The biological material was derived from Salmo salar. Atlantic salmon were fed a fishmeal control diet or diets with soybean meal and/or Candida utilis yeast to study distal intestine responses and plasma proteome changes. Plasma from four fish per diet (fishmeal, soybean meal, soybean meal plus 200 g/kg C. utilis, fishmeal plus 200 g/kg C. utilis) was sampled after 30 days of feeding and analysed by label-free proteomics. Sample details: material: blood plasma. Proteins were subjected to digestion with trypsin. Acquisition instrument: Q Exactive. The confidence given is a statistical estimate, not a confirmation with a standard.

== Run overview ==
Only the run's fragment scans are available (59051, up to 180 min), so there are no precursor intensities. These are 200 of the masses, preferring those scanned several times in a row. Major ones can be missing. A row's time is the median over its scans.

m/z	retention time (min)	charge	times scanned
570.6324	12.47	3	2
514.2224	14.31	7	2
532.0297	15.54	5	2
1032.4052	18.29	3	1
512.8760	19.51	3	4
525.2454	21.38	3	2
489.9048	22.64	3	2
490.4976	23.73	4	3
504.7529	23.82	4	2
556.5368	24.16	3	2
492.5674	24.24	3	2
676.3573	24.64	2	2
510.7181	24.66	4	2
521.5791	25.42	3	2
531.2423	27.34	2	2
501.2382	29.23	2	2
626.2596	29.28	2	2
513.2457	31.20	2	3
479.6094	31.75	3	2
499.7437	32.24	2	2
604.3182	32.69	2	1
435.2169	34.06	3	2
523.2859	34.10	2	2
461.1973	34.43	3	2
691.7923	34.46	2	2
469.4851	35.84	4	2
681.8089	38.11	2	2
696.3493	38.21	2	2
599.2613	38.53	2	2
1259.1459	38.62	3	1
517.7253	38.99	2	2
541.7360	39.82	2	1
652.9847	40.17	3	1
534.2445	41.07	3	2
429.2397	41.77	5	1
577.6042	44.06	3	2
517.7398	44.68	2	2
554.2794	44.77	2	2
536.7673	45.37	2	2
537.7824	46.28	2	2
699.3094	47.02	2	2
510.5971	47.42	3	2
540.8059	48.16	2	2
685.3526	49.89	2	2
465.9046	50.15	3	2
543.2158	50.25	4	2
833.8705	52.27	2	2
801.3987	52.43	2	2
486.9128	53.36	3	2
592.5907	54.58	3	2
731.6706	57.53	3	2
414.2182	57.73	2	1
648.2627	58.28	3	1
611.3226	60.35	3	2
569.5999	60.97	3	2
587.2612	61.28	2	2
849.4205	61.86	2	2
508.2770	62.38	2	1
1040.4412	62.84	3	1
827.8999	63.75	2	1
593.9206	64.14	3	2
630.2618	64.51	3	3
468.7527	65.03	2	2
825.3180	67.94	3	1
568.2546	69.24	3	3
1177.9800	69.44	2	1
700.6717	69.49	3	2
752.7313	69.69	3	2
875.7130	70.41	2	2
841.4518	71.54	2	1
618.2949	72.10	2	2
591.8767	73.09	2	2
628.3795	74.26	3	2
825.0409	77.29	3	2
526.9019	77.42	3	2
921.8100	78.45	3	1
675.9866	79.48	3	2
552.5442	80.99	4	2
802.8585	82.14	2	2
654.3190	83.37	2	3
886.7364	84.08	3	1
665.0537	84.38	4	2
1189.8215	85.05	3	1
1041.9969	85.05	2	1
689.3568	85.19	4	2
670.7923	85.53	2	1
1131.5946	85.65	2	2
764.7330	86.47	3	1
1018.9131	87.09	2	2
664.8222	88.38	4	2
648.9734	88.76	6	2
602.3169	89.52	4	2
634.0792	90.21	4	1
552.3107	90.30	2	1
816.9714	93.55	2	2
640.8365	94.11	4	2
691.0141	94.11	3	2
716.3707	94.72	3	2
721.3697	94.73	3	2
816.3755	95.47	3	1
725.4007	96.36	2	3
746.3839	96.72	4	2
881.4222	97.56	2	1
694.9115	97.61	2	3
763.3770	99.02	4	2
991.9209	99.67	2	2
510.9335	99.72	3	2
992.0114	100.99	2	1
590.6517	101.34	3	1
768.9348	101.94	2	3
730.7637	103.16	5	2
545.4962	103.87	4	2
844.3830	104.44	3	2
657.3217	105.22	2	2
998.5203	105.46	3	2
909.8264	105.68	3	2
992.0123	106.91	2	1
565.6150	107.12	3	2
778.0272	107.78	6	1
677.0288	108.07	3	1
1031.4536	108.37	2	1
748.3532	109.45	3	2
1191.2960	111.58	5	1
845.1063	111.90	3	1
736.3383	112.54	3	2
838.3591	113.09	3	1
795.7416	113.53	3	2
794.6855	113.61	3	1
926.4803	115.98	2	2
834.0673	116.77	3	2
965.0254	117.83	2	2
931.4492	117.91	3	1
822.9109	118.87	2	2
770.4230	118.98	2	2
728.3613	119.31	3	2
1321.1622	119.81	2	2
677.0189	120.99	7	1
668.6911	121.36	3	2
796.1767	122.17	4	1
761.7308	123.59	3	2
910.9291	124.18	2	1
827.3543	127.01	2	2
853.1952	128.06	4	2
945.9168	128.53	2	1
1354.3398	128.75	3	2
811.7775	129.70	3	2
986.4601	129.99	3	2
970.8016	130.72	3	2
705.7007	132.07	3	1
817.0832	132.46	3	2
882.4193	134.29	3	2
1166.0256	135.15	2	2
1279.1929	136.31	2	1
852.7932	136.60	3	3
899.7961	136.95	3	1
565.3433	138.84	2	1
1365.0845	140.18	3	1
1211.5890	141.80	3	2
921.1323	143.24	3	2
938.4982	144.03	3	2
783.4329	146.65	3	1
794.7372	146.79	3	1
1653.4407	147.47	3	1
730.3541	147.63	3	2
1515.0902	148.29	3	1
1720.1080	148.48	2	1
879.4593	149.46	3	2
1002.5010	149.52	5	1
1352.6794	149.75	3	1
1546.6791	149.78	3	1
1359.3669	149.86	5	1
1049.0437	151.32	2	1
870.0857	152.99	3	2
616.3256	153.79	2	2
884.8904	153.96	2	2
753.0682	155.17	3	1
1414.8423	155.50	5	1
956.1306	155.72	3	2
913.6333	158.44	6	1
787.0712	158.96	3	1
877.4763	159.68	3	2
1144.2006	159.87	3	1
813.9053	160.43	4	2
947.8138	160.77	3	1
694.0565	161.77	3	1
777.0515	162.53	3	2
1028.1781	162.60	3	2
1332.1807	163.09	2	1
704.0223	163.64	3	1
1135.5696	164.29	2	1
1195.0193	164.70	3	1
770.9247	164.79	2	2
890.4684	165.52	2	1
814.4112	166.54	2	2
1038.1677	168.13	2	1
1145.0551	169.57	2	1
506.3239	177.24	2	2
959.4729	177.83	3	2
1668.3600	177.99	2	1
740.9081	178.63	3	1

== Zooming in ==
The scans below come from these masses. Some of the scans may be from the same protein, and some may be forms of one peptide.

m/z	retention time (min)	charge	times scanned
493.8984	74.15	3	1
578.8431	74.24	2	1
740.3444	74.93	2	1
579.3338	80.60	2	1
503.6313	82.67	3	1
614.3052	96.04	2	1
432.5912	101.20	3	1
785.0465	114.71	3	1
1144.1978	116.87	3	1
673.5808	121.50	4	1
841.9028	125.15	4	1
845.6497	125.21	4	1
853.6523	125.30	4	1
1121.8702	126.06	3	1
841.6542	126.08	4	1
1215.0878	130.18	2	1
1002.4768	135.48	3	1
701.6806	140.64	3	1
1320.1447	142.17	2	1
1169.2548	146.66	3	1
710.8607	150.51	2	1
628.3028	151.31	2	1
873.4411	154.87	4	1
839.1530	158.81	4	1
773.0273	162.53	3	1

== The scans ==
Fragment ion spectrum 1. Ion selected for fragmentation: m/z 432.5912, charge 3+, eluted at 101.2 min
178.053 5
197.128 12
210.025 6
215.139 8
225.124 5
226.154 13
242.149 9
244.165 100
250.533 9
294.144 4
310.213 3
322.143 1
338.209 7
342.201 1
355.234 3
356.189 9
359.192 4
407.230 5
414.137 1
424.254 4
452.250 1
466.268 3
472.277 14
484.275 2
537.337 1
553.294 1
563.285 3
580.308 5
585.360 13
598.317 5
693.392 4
Identified fragments:
244.17,y2
359.19,y3
472.28,y4
585.36,y5
484.28,b4
598.32,b5
226.15,y2-H2O
225.12,b2-H2O
338.21,b3-H2O
466.27,b4-H2O
580.31,b5-H2O
693.39,b6-H2O
215.14,a2
242.15,int LQ
342.20,int ILD
355.23,int LLQ
Putative peptide: ELLQNLILDPK - 99%

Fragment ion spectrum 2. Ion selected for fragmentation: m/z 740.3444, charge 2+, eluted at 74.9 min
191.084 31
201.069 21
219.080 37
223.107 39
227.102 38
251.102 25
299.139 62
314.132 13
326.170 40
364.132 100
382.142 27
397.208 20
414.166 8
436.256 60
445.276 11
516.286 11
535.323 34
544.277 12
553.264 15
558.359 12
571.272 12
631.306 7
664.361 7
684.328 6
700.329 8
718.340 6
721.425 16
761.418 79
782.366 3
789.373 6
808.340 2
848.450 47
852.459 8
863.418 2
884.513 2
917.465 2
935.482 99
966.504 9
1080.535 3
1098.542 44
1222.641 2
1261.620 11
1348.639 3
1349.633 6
Identified fragments:
436.26,y4
535.32,y5
664.36,y6
761.42,y7
848.45,y8
935.48,y9
1098.54,y10
631.31,y11^2
1348.64,y12
219.08,b2
382.14,b3
917.47,y9-H2O
1080.54,y10-H2O
201.07,b2-H2O
364.13,b3-H2O
191.08,a2
223.11,int SY-CO
227.10,int PE
251.10,int SY
314.13,int SPE
326.17,int PEV
397.21,int PEVA
414.17,int SYY
544.28,int PEVAF
Putative peptide: MSYYSSPEVAFAK - 99%

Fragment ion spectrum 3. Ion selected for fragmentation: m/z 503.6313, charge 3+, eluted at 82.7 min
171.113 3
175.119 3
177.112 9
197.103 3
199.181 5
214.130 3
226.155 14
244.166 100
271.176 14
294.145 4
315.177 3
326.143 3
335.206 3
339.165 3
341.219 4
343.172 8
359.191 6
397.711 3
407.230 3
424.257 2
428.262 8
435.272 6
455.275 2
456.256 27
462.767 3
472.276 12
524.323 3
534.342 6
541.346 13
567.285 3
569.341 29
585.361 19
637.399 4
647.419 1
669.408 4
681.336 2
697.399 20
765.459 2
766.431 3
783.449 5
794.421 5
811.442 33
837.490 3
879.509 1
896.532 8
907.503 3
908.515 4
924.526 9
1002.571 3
Against scan 1, this peptide measures about 213.12 Da heavier. Shared peaks include that scan's y2, y3, y4 and y5. Moved by the same mass: that scan's b4 to 697.40 (b6 here), b5 to 811.44 (b7 here).
Identified fragments:
244.17,y2
359.19,y3
472.28,y4
585.36,y5
214.13,b2
343.17,b3
456.26,b4
569.34,b5
697.40,b6
811.44,b7
924.53,b8
462.77,b8^2
226.16,y2-H2O
197.10,b2-NH3
326.14,b3-NH3
794.42,b7-NH3
397.71,b7-NH3^2
907.50,b8-NH3
315.18,a3
428.26,a4
541.35,a5
669.41,a6
783.45,a7
896.53,a8
341.22,int NLI
Putative peptide: GRELLQNLILDPK - 99%

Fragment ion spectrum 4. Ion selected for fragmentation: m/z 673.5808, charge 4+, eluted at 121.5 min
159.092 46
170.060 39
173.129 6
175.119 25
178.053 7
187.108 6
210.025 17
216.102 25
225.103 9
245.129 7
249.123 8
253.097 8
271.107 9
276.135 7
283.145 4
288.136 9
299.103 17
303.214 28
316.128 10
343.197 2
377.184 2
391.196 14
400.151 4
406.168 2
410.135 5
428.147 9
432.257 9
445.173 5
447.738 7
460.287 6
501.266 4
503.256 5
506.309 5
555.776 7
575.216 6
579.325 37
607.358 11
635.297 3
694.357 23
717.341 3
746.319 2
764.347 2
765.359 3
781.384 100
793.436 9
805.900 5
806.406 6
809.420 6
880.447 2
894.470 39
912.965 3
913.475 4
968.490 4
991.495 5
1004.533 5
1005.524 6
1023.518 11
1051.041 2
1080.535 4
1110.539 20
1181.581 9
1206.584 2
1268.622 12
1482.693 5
Identified fragments:
175.12,y1
303.21,y2
432.26,y3
579.33,y4
694.36,y5
781.38,y6
391.20,y6^2
894.47,y7
447.74,y7^2
1023.52,y8
1110.54,y9
555.78,y9^2
1181.58,y10
1268.62,y11
805.90,y14^2
912.97,y16^2
316.13,b2
445.17,b3
503.26,y8-H2O^2
968.49,y17-NH3^2
288.14,a2
187.11,int VS
276.14,int FQ
343.20,int QTL
377.18,int FQT
159.09,imm W
806.41,y14^2 13C
Putative peptide: WEEFFQTLKDVSASEISDFEKR - 99%

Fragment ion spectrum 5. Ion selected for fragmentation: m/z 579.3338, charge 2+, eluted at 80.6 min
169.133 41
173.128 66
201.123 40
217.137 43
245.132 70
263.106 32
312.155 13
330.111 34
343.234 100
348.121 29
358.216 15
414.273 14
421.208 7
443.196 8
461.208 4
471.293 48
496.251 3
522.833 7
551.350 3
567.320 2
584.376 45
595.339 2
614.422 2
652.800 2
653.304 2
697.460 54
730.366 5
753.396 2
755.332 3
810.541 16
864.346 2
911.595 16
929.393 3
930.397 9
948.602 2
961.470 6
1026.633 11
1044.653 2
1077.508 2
Identified fragments:
343.23,y3
414.27,y4
471.29,y5
584.38,y6
697.46,y7
810.54,y8
911.60,y9
1026.63,y10
348.12,b3
461.21,b4
330.11,b3-H2O
443.20,b4-H2O
Putative peptide: MN[+0.9840]TILLGAPVK - 99%

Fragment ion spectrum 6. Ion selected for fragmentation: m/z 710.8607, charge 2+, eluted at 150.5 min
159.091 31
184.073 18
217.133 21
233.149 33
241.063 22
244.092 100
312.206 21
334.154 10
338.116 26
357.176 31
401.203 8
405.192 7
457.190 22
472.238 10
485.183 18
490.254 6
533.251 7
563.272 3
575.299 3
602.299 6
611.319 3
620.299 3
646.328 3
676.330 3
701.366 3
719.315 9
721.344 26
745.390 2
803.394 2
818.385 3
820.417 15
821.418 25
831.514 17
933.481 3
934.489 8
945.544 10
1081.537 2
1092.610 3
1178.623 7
Identified fragments:
233.15,y2
490.25,y5
676.33,y6
244.09,b2
357.18,b3
745.39,b7
401.20,y4-H2O
472.24,y5-H2O
334.15,int FW
405.19,int AFW
159.09,imm W
Putative peptide: DQILGAFWAGETL - 85%

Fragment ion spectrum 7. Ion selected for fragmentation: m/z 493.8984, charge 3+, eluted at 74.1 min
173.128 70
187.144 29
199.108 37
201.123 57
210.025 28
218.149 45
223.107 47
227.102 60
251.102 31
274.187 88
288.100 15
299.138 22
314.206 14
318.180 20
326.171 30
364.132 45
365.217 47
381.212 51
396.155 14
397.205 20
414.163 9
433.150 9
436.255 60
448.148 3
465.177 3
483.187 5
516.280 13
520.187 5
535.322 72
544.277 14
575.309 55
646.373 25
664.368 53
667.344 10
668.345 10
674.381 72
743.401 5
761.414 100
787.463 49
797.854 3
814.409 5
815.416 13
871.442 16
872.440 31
The same neutral mass as scan 2, in a different charge state. The peaks in common include that scan's y4, y5, y6 and y7.
Identified fragments:
218.15,y2
365.22,y3
436.26,y4
535.32,y5
664.37,y6
761.41,y7
381.21,y7^2
201.12,y2-NH3
743.40,y7-H2O
364.13,b3-H2O
318.18,int VAF
326.17,int PEV
396.16,int SYY-H2O
397.21,int PEVA
414.16,int SYY
544.28,int PEVAF
Putative peptide: MSYYSSPEVAFAK - 99%

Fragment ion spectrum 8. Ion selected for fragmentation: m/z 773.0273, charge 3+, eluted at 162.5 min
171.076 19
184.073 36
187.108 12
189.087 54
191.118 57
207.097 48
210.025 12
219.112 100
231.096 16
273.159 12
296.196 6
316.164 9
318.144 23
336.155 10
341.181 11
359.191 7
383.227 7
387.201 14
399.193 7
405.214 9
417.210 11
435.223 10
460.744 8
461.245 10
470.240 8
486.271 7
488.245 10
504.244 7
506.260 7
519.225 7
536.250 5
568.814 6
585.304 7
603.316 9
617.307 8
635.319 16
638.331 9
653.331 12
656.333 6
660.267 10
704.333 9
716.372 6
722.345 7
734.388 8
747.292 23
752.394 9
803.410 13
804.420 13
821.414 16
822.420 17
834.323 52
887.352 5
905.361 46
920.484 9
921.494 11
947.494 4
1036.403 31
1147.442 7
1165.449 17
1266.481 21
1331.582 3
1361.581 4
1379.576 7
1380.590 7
Identified fragments: nothing assigned
Putative peptide: unassigned

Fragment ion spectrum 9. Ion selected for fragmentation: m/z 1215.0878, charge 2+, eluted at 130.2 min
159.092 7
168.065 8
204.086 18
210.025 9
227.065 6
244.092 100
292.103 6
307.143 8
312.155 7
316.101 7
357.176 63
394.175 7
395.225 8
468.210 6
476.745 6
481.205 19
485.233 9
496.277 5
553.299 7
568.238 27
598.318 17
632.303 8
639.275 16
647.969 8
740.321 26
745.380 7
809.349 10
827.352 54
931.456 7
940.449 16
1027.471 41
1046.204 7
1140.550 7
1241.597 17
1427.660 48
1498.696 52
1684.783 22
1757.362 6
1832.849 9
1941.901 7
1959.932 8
Against scan 6, the neutral mass is about 1008.45 Da heavier. The peaks in common include scan 6's b2, b3 and b7. Shifted by that mass: scan 6's y2 to 1241.60 (y12 here), y5 to 1498.70 (y15 here), y6 to 1684.78 (y16 here).
Identified fragments:
307.14,y2
394.18,y3
481.21,y4
568.24,y5
639.28,y6
740.32,y7
827.35,y8
940.45,y9
1027.47,y10
1140.55,y11
1241.60,y12
1427.66,y14
1498.70,y15
1684.78,y16
1959.93,y19
244.09,b2
357.18,b3
598.32,b6
745.38,b7
931.46,b8
809.35,y8-H2O
1941.90,y19-H2O
227.07,b2-NH3
159.09,imm W
Putative peptide: DQILGAFWAGETLSLSTASSSC[+57.0215]K - 99%

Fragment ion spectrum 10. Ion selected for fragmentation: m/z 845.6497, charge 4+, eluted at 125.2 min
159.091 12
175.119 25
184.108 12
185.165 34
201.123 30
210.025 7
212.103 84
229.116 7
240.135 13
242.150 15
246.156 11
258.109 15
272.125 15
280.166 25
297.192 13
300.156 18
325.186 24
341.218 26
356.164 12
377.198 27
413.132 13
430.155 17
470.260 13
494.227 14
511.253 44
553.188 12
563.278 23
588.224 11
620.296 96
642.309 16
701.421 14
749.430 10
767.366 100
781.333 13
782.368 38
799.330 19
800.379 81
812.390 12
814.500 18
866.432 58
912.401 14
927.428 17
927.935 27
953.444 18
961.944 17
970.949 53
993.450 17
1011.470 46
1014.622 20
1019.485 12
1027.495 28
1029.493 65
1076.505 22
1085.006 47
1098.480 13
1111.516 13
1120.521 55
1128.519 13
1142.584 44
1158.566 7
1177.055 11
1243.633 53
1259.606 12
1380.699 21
Identified fragments:
175.12,y1
246.16,y2
377.20,y3
563.28,y4
620.30,y5
767.37,y6
866.43,y7
1029.49,y8
1142.58,y9
1243.63,y10
1380.70,y11
812.39,y13^2
927.43,y15^2
970.95,y16^2
1027.50,y17^2
1085.01,y18^2
1120.52,y19^2
1177.06,y20^2
341.22,b3
470.26,b4
642.31,b6
800.38,b8
961.94,y16-H2O^2
1076.51,y18-NH3^2
1111.52,y19-H2O^2
782.37,b8-H2O
185.17,a2
201.12,int LS
229.12,int DL
242.15,int LQ
258.11,int QE
272.13,int SAP[+15.9949]
300.16,int IAD
430.16,int QEGD
159.09,imm W
927.94,y15^2 13C
Putative peptide: VLQEGDSAP[+15.9949]NIADLSTEENHTLYVFGWMAR - 99%

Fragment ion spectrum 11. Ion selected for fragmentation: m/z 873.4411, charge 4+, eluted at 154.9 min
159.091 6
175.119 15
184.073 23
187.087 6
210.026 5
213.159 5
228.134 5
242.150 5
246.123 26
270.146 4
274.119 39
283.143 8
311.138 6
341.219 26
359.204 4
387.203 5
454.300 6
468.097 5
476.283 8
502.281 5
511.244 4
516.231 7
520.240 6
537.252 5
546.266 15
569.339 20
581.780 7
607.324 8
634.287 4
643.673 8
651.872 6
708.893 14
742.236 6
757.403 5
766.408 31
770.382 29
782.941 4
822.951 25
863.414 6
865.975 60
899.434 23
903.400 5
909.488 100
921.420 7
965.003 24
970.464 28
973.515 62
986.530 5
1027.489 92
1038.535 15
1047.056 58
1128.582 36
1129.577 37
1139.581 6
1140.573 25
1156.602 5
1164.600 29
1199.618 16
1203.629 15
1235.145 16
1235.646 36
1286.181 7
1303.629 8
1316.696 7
Identified fragments:
175.12,y1
359.20,y3
569.34,y5
502.28,y8^2
651.87,y11^2
708.89,y12^2
865.98,y15^2
909.49,y16^2
973.52,y17^2
1047.06,y18^2
1128.58,y19^2
1199.62,y21^2
1235.15,y22^2
274.12,b2
387.20,b3
921.42,b8
228.13,y4-NH3^2
986.53,y8-NH3
757.40,y13-NH3^2
965.00,y17-NH3^2
1038.54,y18-NH3^2
903.40,b8-H2O
246.12,a2
213.16,int VL
242.15,int VAA
283.14,int YF-CO
311.14,int YF
159.09,imm W
1235.65,y22^2 13C
Putative peptide: SWLNAADYVAAAYFQSSLNNSVLFMRPLPSR selected as M+2 - 99%

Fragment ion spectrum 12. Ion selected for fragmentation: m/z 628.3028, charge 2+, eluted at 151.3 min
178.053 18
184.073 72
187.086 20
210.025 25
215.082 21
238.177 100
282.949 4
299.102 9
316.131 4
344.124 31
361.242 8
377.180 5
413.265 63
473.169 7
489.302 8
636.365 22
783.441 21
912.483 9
Identified fragments:
361.24,y3
489.30,y4
636.37,y5
783.44,y6
912.48,y7
215.08,b1
344.12,b2
473.17,b3
187.09,a1
316.13,a2
377.18,int FQT
Putative peptide: [+27.9949]-WEEFFQTLK - 90%

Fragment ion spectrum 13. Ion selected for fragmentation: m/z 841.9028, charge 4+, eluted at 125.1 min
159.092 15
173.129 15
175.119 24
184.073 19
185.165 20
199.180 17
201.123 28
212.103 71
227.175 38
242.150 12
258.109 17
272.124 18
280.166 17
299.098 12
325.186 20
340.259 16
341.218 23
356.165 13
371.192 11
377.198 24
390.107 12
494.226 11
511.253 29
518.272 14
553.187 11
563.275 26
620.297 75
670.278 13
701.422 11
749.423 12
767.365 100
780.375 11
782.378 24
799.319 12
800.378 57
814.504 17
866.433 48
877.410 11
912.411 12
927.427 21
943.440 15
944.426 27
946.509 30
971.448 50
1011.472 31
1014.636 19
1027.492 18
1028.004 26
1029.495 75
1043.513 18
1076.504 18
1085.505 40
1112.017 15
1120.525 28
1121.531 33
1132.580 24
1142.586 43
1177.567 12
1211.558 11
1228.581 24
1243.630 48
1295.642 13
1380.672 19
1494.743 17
Identified fragments:
175.12,y1
377.20,y3
563.28,y4
620.30,y5
767.37,y6
866.43,y7
1029.50,y8
1142.59,y9
1243.63,y10
1494.74,y12
927.43,y15^2
1027.49,y17^2
1120.53,y19^2
341.22,b3
800.38,b8
1011.47,b10
1112.02,y19-NH3^2
185.17,a2
173.13,int LS-CO
201.12,int LS
212.10,int PN
242.15,int LQ
258.11,int QE
325.19,int PNI
371.19,int LQE
511.25,int PNIAD
159.09,imm W
Putative peptide: VLQEGDSAPNIADLSTEENHTLYVFGWMAR selected as M+1 - 45%; else VLQEGDSAPNIADLSTEEN[+0.9840]HTLYVFGWMAR - 35%
A deamidated peptide is hard to tell from a heavier isotope of the unmodified one.

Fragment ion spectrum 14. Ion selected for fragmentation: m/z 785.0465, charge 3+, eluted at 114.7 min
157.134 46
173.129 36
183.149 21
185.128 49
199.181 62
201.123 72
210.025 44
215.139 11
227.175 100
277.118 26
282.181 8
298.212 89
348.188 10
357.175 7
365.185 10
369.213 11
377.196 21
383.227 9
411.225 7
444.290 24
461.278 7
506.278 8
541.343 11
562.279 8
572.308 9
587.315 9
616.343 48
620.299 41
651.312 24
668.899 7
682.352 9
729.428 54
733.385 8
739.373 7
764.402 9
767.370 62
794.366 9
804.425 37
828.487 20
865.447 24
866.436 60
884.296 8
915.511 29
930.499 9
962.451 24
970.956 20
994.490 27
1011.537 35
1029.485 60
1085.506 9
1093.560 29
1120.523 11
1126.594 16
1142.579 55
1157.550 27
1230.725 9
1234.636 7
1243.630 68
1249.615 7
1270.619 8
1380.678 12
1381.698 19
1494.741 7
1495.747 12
Relative to scan 10, the neutral mass is about 1026.45 Da lighter. Shared peaks include scan 10's y6, y7, y8, y9, y10, y11, y16^2 and y19^2.
Identified fragments:
377.20,y3
620.30,y5
767.37,y6
866.44,y7
1029.49,y8
1142.58,y9
1243.63,y10
1380.68,y11
1494.74,y12
970.96,y16^2
1120.52,y19^2
185.13,b2
962.45,y16-NH3^2
157.13,a2
1495.75,y12 13C
Putative peptide: IADLSTEENHTLYVFGWMAR - 98%

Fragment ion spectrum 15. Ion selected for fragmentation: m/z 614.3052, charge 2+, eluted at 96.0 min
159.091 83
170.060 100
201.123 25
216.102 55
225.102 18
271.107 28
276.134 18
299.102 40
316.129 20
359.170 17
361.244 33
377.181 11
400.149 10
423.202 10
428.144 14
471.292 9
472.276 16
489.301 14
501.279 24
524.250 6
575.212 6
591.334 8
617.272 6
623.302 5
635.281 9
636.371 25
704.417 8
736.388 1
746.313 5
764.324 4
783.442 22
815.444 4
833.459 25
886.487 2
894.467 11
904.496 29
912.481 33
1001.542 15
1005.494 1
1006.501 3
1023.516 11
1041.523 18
Against scan 12, the neutral mass is about 28.00 Da lighter. Recurring here: scan 12's y3, y4, y5, y6 and y7. Moved by the same mass: that scan's b2 to 316.13.
Identified fragments:
361.24,y3
489.30,y4
636.37,y5
783.44,y6
912.48,y7
1041.52,y8
316.13,b2
471.29,y4-H2O
472.28,y4-NH3
894.47,y7-H2O
1023.52,y8-H2O
359.17,int FQT-H2O
377.18,int FQT
423.20,int FFQ
524.25,int FFQT
159.09,imm W
Putative peptide: WEEFFQTLK - 99%

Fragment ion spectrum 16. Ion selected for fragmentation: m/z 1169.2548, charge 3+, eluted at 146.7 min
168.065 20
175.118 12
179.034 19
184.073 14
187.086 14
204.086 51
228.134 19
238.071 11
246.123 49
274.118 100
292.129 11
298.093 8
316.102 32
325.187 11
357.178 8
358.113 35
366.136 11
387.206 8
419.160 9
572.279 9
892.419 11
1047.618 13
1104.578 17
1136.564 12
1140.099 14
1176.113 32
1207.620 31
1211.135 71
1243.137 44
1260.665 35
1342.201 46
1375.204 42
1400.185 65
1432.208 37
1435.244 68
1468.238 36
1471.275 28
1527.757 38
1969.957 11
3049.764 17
Identified fragments:
175.12,y1
1136.56,y19^2
1207.62,y21^2
1243.14,y22^2
274.12,b2
387.21,b3
572.28,b5
228.13,y4-NH3^2
1104.58,y19-CH4SO^2
1211.14,y22-CH4SO^2
246.12,a2
Putative peptide: SWLNAADYVAAAYFQSSLNNSVLFM[+15.9949]RPLPSR selected as M+1 - 55%

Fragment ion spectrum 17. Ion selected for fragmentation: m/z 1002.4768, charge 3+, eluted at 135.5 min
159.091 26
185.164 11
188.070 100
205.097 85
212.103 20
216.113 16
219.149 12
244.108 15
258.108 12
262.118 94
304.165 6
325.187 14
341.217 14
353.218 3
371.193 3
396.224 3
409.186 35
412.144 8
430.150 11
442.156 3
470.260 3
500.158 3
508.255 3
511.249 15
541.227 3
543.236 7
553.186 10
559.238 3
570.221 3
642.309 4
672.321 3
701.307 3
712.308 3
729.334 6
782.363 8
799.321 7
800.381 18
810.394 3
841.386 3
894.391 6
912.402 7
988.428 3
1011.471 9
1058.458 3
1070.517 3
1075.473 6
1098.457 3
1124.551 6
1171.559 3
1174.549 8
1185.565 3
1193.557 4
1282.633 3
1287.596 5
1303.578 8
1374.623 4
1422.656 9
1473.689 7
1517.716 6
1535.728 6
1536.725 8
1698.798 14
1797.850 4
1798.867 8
Against scan 10, the neutral mass is about 374.16 Da lighter. Recurring here: scan 10's b3, b4, b6 and b8.
Identified fragments:
205.10,y1
262.12,y2
409.19,y3
508.26,y4
341.22,b3
470.26,b4
642.31,b6
729.33,b7
800.38,b8
1011.47,b10
1124.55,b11
244.11,y2-H2O
712.31,b7-NH3
782.36,b8-H2O
185.16,a2
212.10,int PN
258.11,int QE
304.17,int VFG
325.19,int PNI
371.19,int LQE
396.22,int APNI
511.25,int PNIAD
159.09,imm W
Putative peptide: VLQEGDSAPNIADLSTEENHTLYVFGW - 90%

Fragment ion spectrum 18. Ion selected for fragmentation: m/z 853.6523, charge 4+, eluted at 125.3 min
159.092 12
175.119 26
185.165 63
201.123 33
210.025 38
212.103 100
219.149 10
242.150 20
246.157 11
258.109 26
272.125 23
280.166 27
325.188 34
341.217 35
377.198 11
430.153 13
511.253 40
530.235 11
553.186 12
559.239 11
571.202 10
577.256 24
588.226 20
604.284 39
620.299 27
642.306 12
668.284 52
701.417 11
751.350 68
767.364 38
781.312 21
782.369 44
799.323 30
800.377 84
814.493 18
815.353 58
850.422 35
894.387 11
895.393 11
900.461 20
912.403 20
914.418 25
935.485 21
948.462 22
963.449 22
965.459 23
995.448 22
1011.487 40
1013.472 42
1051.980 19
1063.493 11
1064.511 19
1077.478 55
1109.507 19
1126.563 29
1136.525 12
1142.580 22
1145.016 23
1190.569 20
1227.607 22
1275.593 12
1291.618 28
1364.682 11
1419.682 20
Identified fragments:
175.12,y1
246.16,y2
668.28,y5
815.35,y6
914.42,y7
1077.48,y8
1190.57,y9
1291.62,y10
341.22,b3
642.31,b6
800.38,b8
1011.49,b10
604.28,y5-CH4SO
751.35,y6-CH4SO
850.42,y7-CH4SO
1126.56,y9-CH4SO
1364.68,y11-CH4SO
782.37,b8-H2O
1051.98,b20-H2O^2
185.17,a2
325.19,int PNI
511.25,int PNIAD
159.09,imm W
Putative peptide: VLQEGDSAPNIADLSTEENHTLYVFGW[+31.9898]M[+15.9949]AR - 40%

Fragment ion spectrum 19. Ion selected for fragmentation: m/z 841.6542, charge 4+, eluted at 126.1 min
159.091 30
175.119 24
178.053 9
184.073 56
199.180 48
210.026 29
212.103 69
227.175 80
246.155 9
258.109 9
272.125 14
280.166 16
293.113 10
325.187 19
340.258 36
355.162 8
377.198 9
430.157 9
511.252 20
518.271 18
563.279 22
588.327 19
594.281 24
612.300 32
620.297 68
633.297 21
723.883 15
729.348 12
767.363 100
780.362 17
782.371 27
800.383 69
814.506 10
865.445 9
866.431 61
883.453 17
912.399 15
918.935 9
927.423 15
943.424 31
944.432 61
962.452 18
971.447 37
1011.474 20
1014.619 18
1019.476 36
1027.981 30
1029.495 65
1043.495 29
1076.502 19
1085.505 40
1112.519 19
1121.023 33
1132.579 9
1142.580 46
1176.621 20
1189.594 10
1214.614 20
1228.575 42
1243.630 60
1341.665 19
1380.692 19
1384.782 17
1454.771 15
Against scan 10, the neutral mass is about 15.98 Da lighter. Shared peaks include scan 10's y5, y6, y7, y8, y9, y10, y11 and y15^2.
Identified fragments:
175.12,y1
246.16,y2
377.20,y3
563.28,y4
620.30,y5
767.36,y6
866.43,y7
1029.50,y8
1142.58,y9
1243.63,y10
1380.69,y11
927.42,y15^2
729.35,b7
800.38,b8
1011.47,b10
918.94,y15-NH3^2
962.45,y16-NH3^2
1076.50,y18-NH3^2
782.37,b8-H2O
325.19,int PNI
430.16,int QEGD
511.25,int PNIAD
159.09,imm W
Putative peptide: VLQEGDSAPNIADLSTEENHTLYVFGWMAR - 99%

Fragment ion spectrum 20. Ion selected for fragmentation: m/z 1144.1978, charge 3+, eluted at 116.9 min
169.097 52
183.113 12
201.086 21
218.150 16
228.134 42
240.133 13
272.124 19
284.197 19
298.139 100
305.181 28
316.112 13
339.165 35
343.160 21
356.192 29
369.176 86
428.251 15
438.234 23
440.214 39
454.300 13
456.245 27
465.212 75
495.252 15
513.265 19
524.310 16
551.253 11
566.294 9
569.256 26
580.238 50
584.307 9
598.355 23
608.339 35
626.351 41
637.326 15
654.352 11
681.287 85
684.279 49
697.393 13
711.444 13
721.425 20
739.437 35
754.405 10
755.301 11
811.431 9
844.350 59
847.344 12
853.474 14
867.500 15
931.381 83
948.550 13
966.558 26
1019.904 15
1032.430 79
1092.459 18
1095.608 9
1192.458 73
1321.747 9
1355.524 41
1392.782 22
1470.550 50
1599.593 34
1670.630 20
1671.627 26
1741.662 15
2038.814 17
Identified fragments:
218.15,y2
305.18,y3
465.21,y4
580.24,y5
681.29,y6
844.35,y7
931.38,y8
1032.43,y9
1192.46,y10
1355.52,y11
1470.55,y12
1599.59,y13
1670.63,y14
1741.66,y15
2038.81,y18
1019.90,y18^2
284.20,b3
456.25,b5
513.27,b6
626.35,b7
739.44,b8
867.50,b9
966.56,b10
1321.75,b13
1392.78,b14
438.23,b5-H2O
495.25,b6-H2O
608.34,b7-H2O
721.43,b8-H2O
948.55,b10-H2O
428.25,a5
598.36,a7
711.44,a8
169.10,int AP
201.09,int AE
228.13,int QV
240.13,int APA
272.12,int AEA
298.14,int PAE
316.11,int AED
343.16,int IGDG
356.19,int QVQ
369.18,int APAE
440.21,int PAEAA
454.30,int LIQV
569.26,int PAEAAE
1671.63,y14 13C
Putative peptide: GLIGDGLIQVQVQAPAEAAEDYC[+57.0215]TSYTDC[+57.0215]SAK - 99%

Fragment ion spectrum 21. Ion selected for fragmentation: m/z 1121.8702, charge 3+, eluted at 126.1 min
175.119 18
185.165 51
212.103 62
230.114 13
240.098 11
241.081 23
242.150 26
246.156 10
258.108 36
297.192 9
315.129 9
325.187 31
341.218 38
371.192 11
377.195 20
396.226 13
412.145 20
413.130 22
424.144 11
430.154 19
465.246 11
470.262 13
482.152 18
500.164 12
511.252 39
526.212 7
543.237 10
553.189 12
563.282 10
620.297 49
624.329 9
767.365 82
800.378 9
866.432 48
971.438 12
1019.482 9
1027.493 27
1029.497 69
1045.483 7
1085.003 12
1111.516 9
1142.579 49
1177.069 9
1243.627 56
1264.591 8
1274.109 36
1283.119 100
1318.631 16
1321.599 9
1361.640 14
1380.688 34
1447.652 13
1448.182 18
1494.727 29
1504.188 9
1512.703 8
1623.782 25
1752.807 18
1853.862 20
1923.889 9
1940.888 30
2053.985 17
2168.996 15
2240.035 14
Same neutral mass as scan 19, in a different charge state and at about the same time. Shared peaks include that scan's y4, y5, y6, y7, y8, y9, y10 and y11.
Identified fragments:
175.12,y1
246.16,y2
377.20,y3
563.28,y4
620.30,y5
767.37,y6
866.43,y7
1029.50,y8
1142.58,y9
1243.63,y10
1380.69,y11
1494.73,y12
1623.78,y13
1752.81,y14
1853.86,y15
1940.89,y16
2053.99,y17
1027.49,y17^2
2169.00,y18
1085.00,y18^2
2240.04,y19
1177.07,y20^2
1361.64,y24^2
341.22,b3
470.26,b4
800.38,b8
1111.52,b21^2
1923.89,y16-NH3
1274.11,y22-NH3^2
185.17,a2
212.10,int PN
230.11,int QE-CO
240.10,int QE-H2O
242.15,int LQ
258.11,int QE
315.13,int QEG
325.19,int PNI
371.19,int LQE
396.23,int APNI
430.15,int QEGD
511.25,int PNIAD
Putative peptide: VLQEGDSAPNIADLSTEENHTLYVFGWMAR - 99%

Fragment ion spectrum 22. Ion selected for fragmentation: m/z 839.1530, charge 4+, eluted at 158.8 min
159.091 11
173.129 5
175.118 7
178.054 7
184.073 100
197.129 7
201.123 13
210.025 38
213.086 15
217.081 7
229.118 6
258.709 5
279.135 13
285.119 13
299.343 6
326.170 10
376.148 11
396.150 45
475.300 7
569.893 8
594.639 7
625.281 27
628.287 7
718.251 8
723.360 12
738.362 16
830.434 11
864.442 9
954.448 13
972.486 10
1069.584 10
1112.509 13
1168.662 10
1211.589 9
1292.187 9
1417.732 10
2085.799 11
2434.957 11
Identified fragments:
625.28,y5
738.36,y6
954.45,y8
1112.51,y10
1211.59,y11
972.49,y17^2
376.15,b3
326.17,int PDL
159.09,imm W
Putative peptide: YPDLMAKWEEFFQTLKDVSASEISDFEK - 90%

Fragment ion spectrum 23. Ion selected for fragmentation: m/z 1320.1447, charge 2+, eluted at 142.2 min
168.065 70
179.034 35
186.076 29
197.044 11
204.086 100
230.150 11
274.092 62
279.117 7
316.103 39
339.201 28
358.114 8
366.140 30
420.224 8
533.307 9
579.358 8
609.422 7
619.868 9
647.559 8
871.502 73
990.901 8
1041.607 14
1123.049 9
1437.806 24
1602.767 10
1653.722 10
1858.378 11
Identified fragments:
420.22,y3
533.31,y4
871.50,y7
1041.61,y9
279.12,b2
339.20,int PLQ
Putative peptide: FMASMGTNDSASPLWGLPLQLSWK selected as M+2 - 75%; else FMASMGTN[+0.9840]DSASPLWGLPLQLSWK selected as M+1 - 15%
A deamidated peptide is hard to tell from a heavier isotope of the unmodified one.

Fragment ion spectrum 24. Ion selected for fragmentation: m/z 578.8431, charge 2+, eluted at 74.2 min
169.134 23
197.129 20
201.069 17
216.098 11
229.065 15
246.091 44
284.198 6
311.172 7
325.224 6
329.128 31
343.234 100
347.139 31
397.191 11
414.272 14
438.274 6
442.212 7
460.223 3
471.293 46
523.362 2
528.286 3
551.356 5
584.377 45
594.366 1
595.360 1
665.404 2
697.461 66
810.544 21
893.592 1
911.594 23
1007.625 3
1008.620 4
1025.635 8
Compared with scan 5, this peptide measures about 0.98 Da lighter. The peaks in common include scan 5's y3, y4, y5, y6, y7, y8 and y9. Shifted by that mass: that scan's b3 to 347.14, b4 to 460.22, y10 to 1025.64.
Identified fragments:
343.23,y3
414.27,y4
471.29,y5
584.38,y6
697.46,y7
810.54,y8
911.59,y9
1025.64,y10
246.09,b2
347.14,b3
460.22,b4
325.22,y3-H2O
1007.63,y10-H2O
229.07,b2-NH3
329.13,b3-H2O
442.21,b4-H2O
169.13,int PV-CO
197.13,int PV
216.10,int NT
284.20,int LLG
1008.62,y10-H2O 13C
Putative peptide: MNTILLGAPVK - 99%

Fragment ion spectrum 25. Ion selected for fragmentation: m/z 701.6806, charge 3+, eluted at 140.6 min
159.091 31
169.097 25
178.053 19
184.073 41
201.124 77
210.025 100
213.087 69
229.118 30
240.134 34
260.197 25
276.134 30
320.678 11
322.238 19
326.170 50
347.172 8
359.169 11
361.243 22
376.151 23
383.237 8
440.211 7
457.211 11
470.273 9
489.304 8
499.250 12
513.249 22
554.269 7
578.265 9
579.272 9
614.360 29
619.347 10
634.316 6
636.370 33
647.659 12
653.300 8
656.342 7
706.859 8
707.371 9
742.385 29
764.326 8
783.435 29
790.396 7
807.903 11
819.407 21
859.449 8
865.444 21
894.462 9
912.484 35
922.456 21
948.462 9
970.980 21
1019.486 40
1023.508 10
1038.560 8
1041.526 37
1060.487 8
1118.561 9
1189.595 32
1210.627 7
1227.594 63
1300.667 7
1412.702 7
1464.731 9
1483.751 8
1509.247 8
Compared with scan 15, this peptide measures about 875.42 Da heavier. The peaks in common include that scan's y3, y4, y5, y6, y7 and y8.
Identified fragments:
260.20,y2
361.24,y3
489.30,y4
636.37,y5
783.44,y6
912.48,y7
1041.53,y8
1227.59,y9
1412.70,y10
706.86,y10^2
1483.75,y11
742.39,y11^2
807.90,y12^2
376.15,b3
619.35,y5-NH3
894.46,y7-H2O
1023.51,y8-H2O
326.17,int PDL
457.21,int PDLM
159.09,imm W
Putative peptide: YPDLMAK[+57.0215]WEEFFQTLK - 75%

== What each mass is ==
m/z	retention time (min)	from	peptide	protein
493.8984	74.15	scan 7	MSYYSSPEVAFAK	Protein LEG1 homolog (A0A1S3S853)
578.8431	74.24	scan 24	MNTILLGAPVK	Protein LEG1 homolog (A0A1S3S853)
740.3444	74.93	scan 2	MSYYSSPEVAFAK	Protein LEG1 homolog (A0A1S3S853)
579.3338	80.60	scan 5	MN[+0.9840]TILLGAPVK	Protein LEG1 homolog (A0A1S3S853)
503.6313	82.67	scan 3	GRELLQNLILDPK	Protein LEG1 homolog (A0A1S3S853)
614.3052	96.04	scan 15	WEEFFQTLK	Protein LEG1 homolog (A0A1S3S853)
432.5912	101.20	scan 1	ELLQNLILDPK	Protein LEG1 homolog (A0A1S3S853)
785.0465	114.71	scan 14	IADLSTEENHTLYVFGWMAR	Protein LEG1 homolog (A0A1S3S853)
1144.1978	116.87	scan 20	GLIGDGLIQVQVQAPAEAAEDYC[+57.0215]TSYTDC[+57.0215]SAK	Protein LEG1 homolog (A0A1S3S853)
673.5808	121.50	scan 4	WEEFFQTLKDVSASEISDFEKR	Protein LEG1 homolog (A0A1S3S853)
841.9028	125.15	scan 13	VLQEGDSAPNIADLSTEENHTLYVFGWMAR selected as M+1 (only a guess)	Protein LEG1 homolog (A0A1S3S853), if the peptide is right
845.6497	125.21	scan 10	VLQEGDSAP[+15.9949]NIADLSTEENHTLYVFGWMAR	Protein LEG1 homolog (A0A1S3S853)
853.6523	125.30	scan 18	VLQEGDSAPNIADLSTEENHTLYVFGW[+31.9898]M[+15.9949]AR (only a guess)	Protein LEG1 homolog (A0A1S3S853), if the peptide is right
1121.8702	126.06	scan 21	VLQEGDSAPNIADLSTEENHTLYVFGWMAR	Protein LEG1 homolog (A0A1S3S853)
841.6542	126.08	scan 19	VLQEGDSAPNIADLSTEENHTLYVFGWMAR	Protein LEG1 homolog (A0A1S3S853)
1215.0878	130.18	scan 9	DQILGAFWAGETLSLSTASSSC[+57.0215]K	Protein LEG1 homolog (A0A1S3S853)
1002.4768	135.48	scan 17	VLQEGDSAPNIADLSTEENHTLYVFGW	Protein LEG1 homolog (A0A1S3S853)
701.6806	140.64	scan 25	YPDLMAK[+57.0215]WEEFFQTLK (uncertain)	Protein LEG1 homolog (A0A1S3S853), if the peptide is right
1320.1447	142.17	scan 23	FMASMGTNDSASPLWGLPLQLSWK selected as M+2 (uncertain)	Protein LEG1 homolog (A0A1S3S853)
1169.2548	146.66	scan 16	SWLNAADYVAAAYFQSSLNNSVLFM[+15.9949]RPLPSR selected as M+1 (uncertain)	Protein LEG1 homolog (A0A1S3S853), if the peptide is right
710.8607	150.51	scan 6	DQILGAFWAGETL	Protein LEG1 homolog (A0A1S3S853)
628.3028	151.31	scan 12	[+27.9949]-WEEFFQTLK	Protein LEG1 homolog (A0A1S3S853)
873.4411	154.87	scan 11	SWLNAADYVAAAYFQSSLNNSVLFMRPLPSR selected as M+2	Protein LEG1 homolog (A0A1S3S853)
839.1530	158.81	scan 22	YPDLMAKWEEFFQTLKDVSASEISDFEK	Protein LEG1 homolog (A0A1S3S853)
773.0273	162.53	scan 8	unknown	-

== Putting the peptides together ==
- Scans 1, 2, 3, 4, 5, 6, 7, 9, 10, 11, 12, 14, 15, 17, 19, 20, 21, 22, 23 and 24: 15 peptides of Protein LEG1 homolog (LOC106607754, A0A1S3S853). These scans cover residues 72-95, 144-227, 230-314 and 329-341 of its 363 residues. Scans 13, 16, 18 and 25 may belong here too.